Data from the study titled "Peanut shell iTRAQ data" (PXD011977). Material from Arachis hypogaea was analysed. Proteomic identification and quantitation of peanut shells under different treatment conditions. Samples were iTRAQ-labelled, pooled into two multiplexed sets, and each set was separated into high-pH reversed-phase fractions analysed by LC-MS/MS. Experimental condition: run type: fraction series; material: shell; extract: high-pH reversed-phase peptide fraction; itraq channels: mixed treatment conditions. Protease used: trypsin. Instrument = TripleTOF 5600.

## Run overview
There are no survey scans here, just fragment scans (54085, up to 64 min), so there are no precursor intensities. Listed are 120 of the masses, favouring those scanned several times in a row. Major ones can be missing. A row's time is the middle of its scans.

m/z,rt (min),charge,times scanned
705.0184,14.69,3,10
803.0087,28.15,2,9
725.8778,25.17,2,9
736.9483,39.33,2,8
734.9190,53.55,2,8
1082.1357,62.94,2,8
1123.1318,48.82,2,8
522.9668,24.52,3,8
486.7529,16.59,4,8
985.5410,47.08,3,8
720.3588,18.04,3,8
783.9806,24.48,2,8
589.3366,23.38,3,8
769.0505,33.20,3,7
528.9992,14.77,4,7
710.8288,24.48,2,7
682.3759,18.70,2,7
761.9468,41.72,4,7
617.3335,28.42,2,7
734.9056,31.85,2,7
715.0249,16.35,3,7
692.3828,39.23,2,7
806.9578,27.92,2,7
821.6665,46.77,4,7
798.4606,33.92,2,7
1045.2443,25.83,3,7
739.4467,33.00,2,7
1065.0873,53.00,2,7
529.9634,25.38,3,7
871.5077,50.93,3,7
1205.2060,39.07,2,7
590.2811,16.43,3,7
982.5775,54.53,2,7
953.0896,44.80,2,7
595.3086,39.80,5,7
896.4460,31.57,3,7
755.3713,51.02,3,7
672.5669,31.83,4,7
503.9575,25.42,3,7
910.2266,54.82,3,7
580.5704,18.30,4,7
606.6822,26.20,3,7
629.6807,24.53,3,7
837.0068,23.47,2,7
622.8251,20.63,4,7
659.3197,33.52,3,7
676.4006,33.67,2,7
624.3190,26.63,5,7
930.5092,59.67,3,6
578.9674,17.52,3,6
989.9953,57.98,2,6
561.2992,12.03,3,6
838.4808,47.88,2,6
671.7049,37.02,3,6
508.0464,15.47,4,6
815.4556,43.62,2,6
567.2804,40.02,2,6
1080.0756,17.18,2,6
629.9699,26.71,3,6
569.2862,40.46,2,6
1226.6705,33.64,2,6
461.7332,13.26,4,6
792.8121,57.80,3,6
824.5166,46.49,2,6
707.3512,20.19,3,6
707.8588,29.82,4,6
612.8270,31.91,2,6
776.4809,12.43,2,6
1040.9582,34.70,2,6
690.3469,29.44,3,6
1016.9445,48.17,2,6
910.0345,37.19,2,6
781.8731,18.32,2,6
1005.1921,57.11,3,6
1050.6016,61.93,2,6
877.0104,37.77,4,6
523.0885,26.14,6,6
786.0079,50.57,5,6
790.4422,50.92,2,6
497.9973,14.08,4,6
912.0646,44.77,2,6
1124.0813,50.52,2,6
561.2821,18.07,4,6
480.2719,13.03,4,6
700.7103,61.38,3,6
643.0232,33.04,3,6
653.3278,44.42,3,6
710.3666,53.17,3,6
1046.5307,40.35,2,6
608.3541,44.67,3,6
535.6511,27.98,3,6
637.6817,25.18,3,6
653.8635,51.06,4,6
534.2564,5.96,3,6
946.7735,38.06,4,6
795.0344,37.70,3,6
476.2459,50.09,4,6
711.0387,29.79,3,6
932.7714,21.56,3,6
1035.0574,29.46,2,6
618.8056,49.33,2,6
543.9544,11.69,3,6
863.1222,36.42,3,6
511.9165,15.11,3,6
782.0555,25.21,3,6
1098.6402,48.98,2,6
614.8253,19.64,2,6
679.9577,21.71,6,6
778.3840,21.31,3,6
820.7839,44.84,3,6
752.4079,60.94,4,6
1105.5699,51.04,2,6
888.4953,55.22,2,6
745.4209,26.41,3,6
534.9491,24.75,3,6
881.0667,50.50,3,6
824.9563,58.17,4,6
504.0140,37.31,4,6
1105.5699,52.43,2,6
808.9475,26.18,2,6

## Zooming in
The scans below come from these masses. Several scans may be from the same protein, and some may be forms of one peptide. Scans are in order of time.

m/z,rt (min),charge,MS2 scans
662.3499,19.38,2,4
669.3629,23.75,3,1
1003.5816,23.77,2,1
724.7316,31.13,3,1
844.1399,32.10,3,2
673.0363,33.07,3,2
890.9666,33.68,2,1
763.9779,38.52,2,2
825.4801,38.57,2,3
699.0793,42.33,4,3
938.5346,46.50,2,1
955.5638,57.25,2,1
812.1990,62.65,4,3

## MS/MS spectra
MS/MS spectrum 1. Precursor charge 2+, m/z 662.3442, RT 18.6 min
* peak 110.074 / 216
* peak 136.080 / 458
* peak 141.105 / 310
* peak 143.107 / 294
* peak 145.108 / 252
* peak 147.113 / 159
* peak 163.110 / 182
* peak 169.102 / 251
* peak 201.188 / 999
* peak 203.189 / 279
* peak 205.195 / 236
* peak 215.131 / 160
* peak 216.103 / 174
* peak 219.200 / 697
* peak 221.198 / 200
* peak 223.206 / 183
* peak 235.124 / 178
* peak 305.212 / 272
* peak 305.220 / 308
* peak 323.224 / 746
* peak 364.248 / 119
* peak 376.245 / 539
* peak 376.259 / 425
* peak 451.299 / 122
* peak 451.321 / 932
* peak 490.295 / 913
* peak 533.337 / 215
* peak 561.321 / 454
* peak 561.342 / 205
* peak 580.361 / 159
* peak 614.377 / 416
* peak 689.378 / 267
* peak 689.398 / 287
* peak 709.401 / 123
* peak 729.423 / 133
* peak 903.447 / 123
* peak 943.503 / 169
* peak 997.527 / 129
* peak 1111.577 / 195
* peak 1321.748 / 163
First choice: [Acetyl]-AVPASFEEK[iTRAQ8plex]
Confidence in the match: 90%
Not ruled out: none in contention
From: Uric acid degradation bifunctional protein TTL (DS421_19g643820, A0A6B9V524)
Identified fragments: 451.321 is y1, 580.361 is y2, 709.401 is y3, 943.503 is y5, 997.527 is y6-NH3, 305.212 is cleaved tag

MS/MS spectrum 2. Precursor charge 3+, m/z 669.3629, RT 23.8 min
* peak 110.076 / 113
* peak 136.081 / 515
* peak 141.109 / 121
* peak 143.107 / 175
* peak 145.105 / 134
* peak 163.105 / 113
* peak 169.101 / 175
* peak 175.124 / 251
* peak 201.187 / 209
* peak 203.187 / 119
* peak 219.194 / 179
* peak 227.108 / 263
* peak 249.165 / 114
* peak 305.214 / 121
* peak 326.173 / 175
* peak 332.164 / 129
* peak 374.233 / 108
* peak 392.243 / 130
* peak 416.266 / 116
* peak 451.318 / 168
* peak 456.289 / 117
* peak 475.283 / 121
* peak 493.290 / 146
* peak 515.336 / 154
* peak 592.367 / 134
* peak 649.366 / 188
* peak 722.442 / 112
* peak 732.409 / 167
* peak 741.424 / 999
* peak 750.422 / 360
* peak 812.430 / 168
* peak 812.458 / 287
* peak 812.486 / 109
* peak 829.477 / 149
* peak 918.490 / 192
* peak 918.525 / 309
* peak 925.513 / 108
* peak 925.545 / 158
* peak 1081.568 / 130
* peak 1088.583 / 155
First choice: [iTRAQ8plex]-STVGTPAYIAPEVLQR
Confidence in the match: 99%
Not ruled out: none in contention
From: non-specific serine/threonine protein kinase (Ahy_B04g069240, A0A444ZC10)
Identified fragments: 416.266 is y3, 515.336 is y4, 741.424 is y6, 812.458 is y7, 925.545 is y8, 392.243 is b1, 493.290 is b2, 592.367 is b3, 750.422 is b5, 918.525 is b7, 1081.568 is b8, 475.283 is b2-H2O, 732.409 is b5-H2O, 829.477 is b6-H2O, 305.214 is cleaved tag

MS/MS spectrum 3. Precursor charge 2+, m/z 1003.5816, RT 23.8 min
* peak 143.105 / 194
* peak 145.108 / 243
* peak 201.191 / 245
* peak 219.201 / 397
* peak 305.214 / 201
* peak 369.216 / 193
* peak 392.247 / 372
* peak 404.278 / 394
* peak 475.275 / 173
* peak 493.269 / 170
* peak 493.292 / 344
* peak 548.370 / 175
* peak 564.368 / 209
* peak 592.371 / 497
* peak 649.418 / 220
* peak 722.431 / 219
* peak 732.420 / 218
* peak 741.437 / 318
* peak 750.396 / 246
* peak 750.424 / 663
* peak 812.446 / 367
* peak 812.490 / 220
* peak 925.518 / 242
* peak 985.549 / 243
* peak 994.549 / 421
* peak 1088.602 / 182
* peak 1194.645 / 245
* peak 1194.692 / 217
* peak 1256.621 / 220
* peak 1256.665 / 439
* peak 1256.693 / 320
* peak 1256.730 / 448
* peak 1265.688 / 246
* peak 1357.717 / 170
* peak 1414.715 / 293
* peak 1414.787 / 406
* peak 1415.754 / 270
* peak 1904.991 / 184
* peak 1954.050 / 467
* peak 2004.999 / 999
The same neutral mass as scan 2, at another charge and at about the same time. The peaks in common include scan 2's b1, b2, b3, b5, y6 and y7.
First choice: [iTRAQ8plex]-STVGTPAYIAPEVLQR
Confidence in the match: 90%
Not ruled out: none in contention
From: non-specific serine/threonine protein kinase (Ahy_B04g069240, A0A444ZC10)
Identified fragments: 741.437 is y6, 812.446 is y7, 1088.602 is y9, 1256.693 is y11, 1357.717 is y12, 1414.787 is y13, 392.247 is b1, 493.292 is b2, 592.371 is b3, 750.424 is b5, 1194.645 is b9, 1265.688 is b10, 475.275 is b2-H2O, 732.420 is b5-H2O, 564.368 is a3, 722.431 is a5, 994.549 is prec-H2O++, 305.214 is cleaved tag

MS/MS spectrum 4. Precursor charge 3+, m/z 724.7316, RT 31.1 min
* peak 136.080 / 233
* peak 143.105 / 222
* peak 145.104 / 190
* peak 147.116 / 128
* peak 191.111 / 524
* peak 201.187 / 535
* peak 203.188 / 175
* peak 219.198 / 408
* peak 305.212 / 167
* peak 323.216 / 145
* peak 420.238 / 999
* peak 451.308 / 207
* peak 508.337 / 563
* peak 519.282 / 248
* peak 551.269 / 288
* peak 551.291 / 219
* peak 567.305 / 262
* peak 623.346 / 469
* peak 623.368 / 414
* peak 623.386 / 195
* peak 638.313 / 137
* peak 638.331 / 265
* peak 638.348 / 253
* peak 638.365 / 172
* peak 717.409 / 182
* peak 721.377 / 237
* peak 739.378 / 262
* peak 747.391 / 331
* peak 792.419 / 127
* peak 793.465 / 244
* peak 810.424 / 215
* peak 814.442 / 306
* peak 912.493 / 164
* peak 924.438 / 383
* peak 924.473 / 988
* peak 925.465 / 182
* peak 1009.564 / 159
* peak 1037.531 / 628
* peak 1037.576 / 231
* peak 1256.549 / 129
First choice: [iTRAQ8plex]-DFATANLIGATGLN[Deamidated]GK[iTRAQ8plex]
Confidence in the match: 99%
Not ruled out: none in contention
From: Alpha-galactosidase (Ahy_B10g101837, A0A444X0K5)
Identified fragments: 508.337 is y2, 623.368 is y3, 793.465 is y5, 717.409 is y12++, 420.238 is b1, 567.305 is b2, 638.348 is b3, 739.378 is b4, 810.424 is b5, 924.473 is b6, 1037.576 is b7, 721.377 is b4-H2O, 792.419 is b5-H2O, 1009.564 is a7, 305.212 is cleaved tag

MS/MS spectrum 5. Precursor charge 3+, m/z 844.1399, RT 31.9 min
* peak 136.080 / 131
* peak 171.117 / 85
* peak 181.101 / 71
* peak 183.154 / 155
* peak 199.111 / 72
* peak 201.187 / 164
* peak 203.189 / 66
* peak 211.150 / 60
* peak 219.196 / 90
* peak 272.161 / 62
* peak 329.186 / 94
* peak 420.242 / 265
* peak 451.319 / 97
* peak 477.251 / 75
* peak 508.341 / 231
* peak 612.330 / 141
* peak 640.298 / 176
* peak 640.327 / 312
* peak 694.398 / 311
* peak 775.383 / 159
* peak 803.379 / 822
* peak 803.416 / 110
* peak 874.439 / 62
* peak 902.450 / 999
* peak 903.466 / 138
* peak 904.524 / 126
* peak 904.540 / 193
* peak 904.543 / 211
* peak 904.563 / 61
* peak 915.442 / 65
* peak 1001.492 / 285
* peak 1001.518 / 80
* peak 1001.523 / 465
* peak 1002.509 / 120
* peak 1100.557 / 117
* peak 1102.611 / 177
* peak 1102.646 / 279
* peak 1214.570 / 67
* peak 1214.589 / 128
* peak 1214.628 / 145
First choice: [iTRAQ8plex]-DGYYVVVGGITPTPLGEGK[iTRAQ8plex]
Confidence in the match: 99%
Not ruled out: none in contention
From: Formate--tetrahydrofolate ligase (Ahy_B09g099514, A0A444XUW9)
Identified fragments: 451.319 is y1, 508.341 is y2, 694.398 is y4, 904.540 is y6, 1102.646 is y8, 420.242 is b1, 640.327 is b3, 803.379 is b4, 902.450 is b5, 1001.523 is b6, 1214.628 is b9, 612.330 is a3, 272.161 is internal-GIT

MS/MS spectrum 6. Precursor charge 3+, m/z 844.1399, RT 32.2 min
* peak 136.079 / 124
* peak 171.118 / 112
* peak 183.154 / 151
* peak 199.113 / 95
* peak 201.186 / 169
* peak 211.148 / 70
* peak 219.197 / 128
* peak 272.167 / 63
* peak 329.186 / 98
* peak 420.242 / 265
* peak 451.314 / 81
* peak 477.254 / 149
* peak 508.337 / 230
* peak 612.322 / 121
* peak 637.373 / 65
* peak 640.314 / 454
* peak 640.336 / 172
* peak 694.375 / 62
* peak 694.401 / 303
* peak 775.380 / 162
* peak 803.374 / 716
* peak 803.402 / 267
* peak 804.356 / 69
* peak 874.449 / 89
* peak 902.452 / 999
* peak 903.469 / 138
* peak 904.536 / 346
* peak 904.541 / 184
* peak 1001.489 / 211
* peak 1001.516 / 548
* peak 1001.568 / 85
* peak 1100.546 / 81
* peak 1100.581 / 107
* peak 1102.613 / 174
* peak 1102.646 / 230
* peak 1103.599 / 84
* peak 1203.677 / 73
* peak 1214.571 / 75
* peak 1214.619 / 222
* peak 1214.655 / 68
Same precursor as scan 5 and at about the same time. Shared peaks include scan 5's b5, b6, b9, y1, y2, y4, y6 and y8.
First choice: [iTRAQ8plex]-DGYYVVVGGITPTPLGEGK[iTRAQ8plex]
Confidence in the match: 99%
Not ruled out: none in contention
From: Formate--tetrahydrofolate ligase (Ahy_B09g099514, A0A444XUW9)
Identified fragments: 451.314 is y1, 508.337 is y2, 637.373 is y3, 694.401 is y4, 904.541 is y6, 1102.646 is y8, 1203.677 is y9, 420.242 is b1, 477.254 is b2, 640.314 is b3, 803.374 is b4, 902.452 is b5, 1001.516 is b6, 1100.581 is b7, 1214.619 is b9, 612.322 is a3, 874.449 is a5

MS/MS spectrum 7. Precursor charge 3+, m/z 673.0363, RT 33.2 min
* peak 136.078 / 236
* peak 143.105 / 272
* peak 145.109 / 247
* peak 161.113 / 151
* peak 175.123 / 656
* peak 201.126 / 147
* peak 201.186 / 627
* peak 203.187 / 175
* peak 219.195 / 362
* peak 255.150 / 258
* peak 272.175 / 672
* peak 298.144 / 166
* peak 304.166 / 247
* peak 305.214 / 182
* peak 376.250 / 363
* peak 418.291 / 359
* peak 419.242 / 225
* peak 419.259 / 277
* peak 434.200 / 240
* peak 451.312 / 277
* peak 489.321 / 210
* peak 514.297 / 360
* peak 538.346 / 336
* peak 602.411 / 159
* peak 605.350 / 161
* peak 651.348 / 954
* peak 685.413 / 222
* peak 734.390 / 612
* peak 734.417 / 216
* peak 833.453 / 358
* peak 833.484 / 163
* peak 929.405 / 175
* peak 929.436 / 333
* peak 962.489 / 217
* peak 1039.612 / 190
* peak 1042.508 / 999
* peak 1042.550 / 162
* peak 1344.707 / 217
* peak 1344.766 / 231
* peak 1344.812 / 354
First choice: [iTRAQ8plex]-NVSEVEVSALFSK[iTRAQ8plex]
Confidence in the match: 99%
Not ruled out: none in contention
From: RRM domain-containing protein (Ahy_A06g026968, A0A445CM77)
Identified fragments: 451.312 is y1, 538.346 is y2, 685.413 is y3, 419.259 is b1, 605.350 is b3, 734.390 is b4, 833.453 is b5, 962.489 is b6

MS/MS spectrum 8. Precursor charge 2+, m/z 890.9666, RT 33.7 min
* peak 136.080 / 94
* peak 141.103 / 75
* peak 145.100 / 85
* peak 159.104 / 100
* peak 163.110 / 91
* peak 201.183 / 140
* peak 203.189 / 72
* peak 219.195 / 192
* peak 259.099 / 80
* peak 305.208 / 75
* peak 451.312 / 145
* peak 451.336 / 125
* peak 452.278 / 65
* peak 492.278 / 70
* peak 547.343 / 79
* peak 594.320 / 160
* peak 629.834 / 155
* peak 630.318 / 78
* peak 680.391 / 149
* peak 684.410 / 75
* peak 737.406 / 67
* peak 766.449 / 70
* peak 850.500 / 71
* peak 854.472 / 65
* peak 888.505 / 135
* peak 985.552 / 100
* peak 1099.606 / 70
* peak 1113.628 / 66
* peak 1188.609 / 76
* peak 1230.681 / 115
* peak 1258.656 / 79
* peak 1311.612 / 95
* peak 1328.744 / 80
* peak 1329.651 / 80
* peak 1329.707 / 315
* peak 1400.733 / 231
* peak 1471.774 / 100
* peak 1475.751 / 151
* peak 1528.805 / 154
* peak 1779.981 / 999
First choice: [iTRAQ8plex]-LEHLGEFGAAAAGAY
Confidence in the match: 99%
Not ruled out: none in contention
From: Abscisic stress-ripening protein (Ahy_B09g099345, A0A444XUG3)
Identified fragments: 547.343 is b2, 684.410 is b3, 594.320 is b8++, 1258.656 is b9, 629.834 is b9++, 1329.707 is b10, 1400.733 is b11, 1471.774 is b12, 1528.805 is b13, 1230.681 is a9

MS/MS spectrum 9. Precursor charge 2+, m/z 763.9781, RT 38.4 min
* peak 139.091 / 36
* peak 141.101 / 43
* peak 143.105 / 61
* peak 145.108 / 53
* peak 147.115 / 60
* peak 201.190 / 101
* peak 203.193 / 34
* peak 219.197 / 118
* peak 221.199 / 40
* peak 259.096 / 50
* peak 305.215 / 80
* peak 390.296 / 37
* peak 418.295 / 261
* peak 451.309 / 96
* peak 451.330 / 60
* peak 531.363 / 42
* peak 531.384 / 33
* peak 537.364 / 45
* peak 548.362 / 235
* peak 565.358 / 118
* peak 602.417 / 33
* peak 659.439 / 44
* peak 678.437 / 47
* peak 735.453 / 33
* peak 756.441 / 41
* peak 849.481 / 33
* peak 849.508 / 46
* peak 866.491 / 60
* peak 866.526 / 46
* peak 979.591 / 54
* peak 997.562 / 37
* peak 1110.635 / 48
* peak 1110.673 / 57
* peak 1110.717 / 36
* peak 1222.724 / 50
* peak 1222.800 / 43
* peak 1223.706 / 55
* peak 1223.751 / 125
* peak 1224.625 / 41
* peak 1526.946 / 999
First choice: [iTRAQ8plex]-LFIGMLPK[iTRAQ8plex]
Confidence in the match: 99%
Not ruled out: none in contention
From: RRM domain-containing protein (Ahy_A06g026968, A0A445CM77)
Identified fragments: 451.309 is y1, 548.362 is y2, 849.508 is y5, 418.295 is b1, 565.358 is b2, 678.437 is b3, 735.453 is b4, 866.526 is b5, 979.591 is b6, 390.296 is a1, 537.364 is a2, 1526.946 is prec

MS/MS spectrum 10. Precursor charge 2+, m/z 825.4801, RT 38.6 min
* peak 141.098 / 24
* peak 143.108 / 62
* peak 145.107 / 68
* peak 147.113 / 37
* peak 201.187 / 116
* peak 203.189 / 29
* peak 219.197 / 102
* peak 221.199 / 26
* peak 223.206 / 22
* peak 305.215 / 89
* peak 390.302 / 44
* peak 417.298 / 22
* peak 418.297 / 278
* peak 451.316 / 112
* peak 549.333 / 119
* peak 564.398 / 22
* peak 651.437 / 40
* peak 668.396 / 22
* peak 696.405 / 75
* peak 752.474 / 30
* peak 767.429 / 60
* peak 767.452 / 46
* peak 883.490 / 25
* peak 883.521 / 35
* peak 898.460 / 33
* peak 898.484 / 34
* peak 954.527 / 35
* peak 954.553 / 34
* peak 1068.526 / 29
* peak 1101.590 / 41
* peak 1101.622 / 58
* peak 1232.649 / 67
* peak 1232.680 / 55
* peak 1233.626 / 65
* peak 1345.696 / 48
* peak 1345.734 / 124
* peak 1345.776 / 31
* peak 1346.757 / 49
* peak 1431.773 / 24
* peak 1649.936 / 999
First choice: [iTRAQ8plex]-IMFAMTSIK[iTRAQ8plex]
Confidence in the match: 99%
Not ruled out: none in contention
From: 40S ribosomal protein S18 (Ahy_A09g041659, A0A445BDE3)
Identified fragments: 451.316 is y1, 564.398 is y2, 651.437 is y3, 752.474 is y4, 883.521 is y5, 954.553 is y6, 1101.622 is y7, 1232.680 is y8, 418.297 is b1, 549.333 is b2, 696.405 is b3, 767.452 is b4, 898.484 is b5, 390.302 is a1

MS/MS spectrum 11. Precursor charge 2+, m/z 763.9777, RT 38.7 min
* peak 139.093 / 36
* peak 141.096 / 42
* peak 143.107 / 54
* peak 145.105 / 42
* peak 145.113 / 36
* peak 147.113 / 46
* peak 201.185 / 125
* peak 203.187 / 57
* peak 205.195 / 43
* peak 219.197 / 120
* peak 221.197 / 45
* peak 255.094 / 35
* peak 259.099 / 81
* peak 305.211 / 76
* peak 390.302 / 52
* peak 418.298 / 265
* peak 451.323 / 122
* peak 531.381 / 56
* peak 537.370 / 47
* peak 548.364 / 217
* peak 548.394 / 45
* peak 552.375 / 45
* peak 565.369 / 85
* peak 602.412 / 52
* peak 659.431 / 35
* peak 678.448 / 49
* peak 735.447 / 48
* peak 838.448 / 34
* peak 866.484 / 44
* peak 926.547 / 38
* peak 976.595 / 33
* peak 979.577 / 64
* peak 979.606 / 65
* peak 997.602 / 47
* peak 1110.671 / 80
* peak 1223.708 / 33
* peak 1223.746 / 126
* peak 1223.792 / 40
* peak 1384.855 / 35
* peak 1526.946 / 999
The same precursor as scan 9 and at about the same time. The peaks in common include that scan's b1, b2, b3, b6 and y2.
First choice: [iTRAQ8plex]-LFIGMLPK[iTRAQ8plex]
Confidence in the match: 95%
Not ruled out: none in contention
From: RRM domain-containing protein (Ahy_A06g026968, A0A445CM77)
Identified fragments: 451.323 is y1, 548.364 is y2, 418.298 is b1, 565.369 is b2, 678.448 is b3, 979.606 is b6, 390.302 is a1, 537.370 is a2

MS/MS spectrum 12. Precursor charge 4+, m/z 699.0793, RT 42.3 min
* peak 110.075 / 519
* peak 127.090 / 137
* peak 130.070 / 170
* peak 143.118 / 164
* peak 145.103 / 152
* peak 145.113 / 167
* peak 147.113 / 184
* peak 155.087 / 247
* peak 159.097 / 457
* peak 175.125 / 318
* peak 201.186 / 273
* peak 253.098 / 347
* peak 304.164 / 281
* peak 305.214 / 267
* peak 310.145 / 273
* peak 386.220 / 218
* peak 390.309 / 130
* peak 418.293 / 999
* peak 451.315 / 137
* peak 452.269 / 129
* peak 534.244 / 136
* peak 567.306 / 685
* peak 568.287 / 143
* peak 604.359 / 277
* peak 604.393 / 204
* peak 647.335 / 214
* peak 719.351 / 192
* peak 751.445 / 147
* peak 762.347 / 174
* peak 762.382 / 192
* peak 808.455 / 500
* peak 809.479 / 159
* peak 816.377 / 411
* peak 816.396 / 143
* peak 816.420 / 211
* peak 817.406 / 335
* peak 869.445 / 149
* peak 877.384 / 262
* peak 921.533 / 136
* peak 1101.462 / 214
First choice: [iTRAQ8plex]-IWFGIATAHDFESHDDITEER
Confidence in the match: 90%
Not ruled out: none in contention
From: Photosystem I P700 chlorophyll a apoprotein A1 (Ahy_A08g038876, A0A445BUM3)
Identified fragments: 304.164 is y2, 534.244 is y4, 647.335 is y5, 762.347 is y6, 877.384 is y7, 1101.462 is y9, 418.293 is b1, 604.359 is b2, 751.445 is b3, 808.455 is b4, 921.533 is b5, 390.309 is a1, 310.145 is internal-TAH

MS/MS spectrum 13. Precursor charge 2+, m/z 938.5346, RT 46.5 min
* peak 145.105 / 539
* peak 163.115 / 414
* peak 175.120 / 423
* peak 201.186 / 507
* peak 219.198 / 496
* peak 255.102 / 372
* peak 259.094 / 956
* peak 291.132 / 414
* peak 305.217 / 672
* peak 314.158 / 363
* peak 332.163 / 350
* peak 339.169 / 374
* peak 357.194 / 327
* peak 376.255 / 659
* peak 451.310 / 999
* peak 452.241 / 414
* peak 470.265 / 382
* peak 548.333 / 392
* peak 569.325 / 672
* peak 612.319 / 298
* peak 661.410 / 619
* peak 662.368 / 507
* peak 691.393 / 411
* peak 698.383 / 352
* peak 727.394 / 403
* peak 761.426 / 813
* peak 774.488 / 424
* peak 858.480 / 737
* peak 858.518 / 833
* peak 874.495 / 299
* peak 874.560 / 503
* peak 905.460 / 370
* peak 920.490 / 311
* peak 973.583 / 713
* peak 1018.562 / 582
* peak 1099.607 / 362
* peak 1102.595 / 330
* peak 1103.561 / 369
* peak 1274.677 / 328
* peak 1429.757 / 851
First choice: [iTRAQ8plex]-AATLIEDGTLAELVR
Confidence in the match: 65%
Not ruled out: none in contention
From: Xylose isomerase (Ahy_B03g064806, A0A445A0D9), if the peptide is right
Identified fragments: 175.120 is y1, 858.518 is y8, 1102.595 is y10, 376.255 is b1, 548.333 is b3, 661.410 is b4, 774.488 is b5, 1018.562 is b7

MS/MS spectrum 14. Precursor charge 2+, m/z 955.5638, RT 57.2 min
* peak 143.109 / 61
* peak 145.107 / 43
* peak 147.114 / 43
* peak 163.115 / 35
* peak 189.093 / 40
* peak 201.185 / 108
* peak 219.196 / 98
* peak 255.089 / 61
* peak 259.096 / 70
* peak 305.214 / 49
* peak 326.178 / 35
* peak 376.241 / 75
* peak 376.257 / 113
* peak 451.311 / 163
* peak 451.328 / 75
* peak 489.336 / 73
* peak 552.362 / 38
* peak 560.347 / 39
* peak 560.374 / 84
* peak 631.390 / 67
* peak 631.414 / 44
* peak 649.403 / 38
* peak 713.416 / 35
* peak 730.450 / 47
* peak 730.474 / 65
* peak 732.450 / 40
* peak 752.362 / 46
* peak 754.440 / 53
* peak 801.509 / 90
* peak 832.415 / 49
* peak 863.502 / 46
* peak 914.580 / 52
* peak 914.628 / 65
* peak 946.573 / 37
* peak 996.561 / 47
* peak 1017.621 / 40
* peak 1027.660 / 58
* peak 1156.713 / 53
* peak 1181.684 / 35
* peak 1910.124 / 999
First choice: [iTRAQ8plex]-ALAAVALLEMATK[iTRAQ8plex]
Confidence in the match: 99%
Not ruled out: none in contention
From: Nudix hydrolase domain-containing protein (Ahy_A01g002727, A0A445ER95)
Identified fragments: 451.311 is y1, 552.362 is y2, 754.440 is y4, 996.561 is y6, 376.257 is b1, 489.336 is b2, 560.374 is b3, 631.414 is b4, 730.474 is b5, 801.509 is b6, 914.580 is b7, 1027.660 is b8, 1156.713 is b9, 631.390 is y9-H2O++, 946.573 is prec-H2O++

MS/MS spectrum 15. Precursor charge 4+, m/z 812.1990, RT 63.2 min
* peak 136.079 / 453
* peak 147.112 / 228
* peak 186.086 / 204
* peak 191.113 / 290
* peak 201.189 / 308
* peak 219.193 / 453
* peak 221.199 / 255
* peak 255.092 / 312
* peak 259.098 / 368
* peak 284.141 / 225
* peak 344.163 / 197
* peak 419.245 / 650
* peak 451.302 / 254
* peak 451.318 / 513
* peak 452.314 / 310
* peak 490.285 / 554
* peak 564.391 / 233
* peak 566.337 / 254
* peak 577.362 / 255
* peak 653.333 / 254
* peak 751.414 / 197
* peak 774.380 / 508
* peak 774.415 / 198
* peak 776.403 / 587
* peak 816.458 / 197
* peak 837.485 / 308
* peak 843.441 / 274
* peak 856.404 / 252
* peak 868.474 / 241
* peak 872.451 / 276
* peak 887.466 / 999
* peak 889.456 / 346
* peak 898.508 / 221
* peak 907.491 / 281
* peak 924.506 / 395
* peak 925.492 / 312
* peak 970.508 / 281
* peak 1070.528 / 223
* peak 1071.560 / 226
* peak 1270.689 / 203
First choice: [iTRAQ8plex]-ANYLASPPLVVAYALAGTVDIDFEK[iTRAQ8plex]
Confidence in the match: 60%
Not ruled out: none in contention
From: Aconitate hydratase (Ahy_A03g015651, A0A445E1C3), if the peptide is right
Identified fragments: 451.318 is y1, 1270.689 is y8, 490.285 is b2, 837.485 is b5, 924.506 is b6, 907.491 is b6-NH3

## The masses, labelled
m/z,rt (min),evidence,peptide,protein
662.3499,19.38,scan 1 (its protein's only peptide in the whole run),[Acetyl]-AVPASFEEK[iTRAQ8plex],Uric acid degradation bifunctional protein TTL (A0A6B9V524) (rests on one peptide)
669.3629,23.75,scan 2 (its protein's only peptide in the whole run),[iTRAQ8plex]-STVGTPAYIAPEVLQR,non-specific serine/threonine protein kinase (A0A444ZC10) (rests on one peptide)
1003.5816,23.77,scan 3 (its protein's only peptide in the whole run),[iTRAQ8plex]-STVGTPAYIAPEVLQR,non-specific serine/threonine protein kinase (A0A444ZC10) (rests on one peptide)
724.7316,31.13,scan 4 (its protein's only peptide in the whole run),[iTRAQ8plex]-DFATANLIGATGLN[Deamidated]GK[iTRAQ8plex],Alpha-galactosidase (A0A444X0K5) (rests on one peptide)
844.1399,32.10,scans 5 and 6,[iTRAQ8plex]-DGYYVVVGGITPTPLGEGK[iTRAQ8plex],Formate--tetrahydrofolate ligase (A0A444XUW9)
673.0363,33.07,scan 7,[iTRAQ8plex]-NVSEVEVSALFSK[iTRAQ8plex],RRM domain-containing protein (A0A445CM77)
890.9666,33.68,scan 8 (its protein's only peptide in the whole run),[iTRAQ8plex]-LEHLGEFGAAAAGAY,Abscisic stress-ripening protein (A0A444XUG3) (rests on one peptide)
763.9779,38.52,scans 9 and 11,[iTRAQ8plex]-LFIGMLPK[iTRAQ8plex],RRM domain-containing protein (A0A445CM77)
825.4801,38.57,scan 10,[iTRAQ8plex]-IMFAMTSIK[iTRAQ8plex],40S ribosomal protein S18 (A0A445BDE3)
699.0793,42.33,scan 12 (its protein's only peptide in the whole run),[iTRAQ8plex]-IWFGIATAHDFESHDDITEER,Photosystem I P700 chlorophyll a apoprotein A1 (A0A445BUM3) (rests on one peptide)
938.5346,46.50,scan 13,[iTRAQ8plex]-AATLIEDGTLAELVR (uncertain),"Xylose isomerase (A0A445A0D9), if the peptide is right"
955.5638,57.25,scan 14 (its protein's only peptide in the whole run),[iTRAQ8plex]-ALAAVALLEMATK[iTRAQ8plex],Nudix hydrolase domain-containing protein (A0A445ER95) (rests on one peptide)
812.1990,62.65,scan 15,[iTRAQ8plex]-ANYLASPPLVVAYALAGTVDIDFEK[iTRAQ8plex] (uncertain),"Aconitate hydratase (A0A445E1C3), if the peptide is right"

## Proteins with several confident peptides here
- Scans 7, 9 and 11: 2 peptides of RRM domain-containing protein (Ahy_A06g026968, A0A445CM77). These scans cover residues 105-125 of its 460 residues.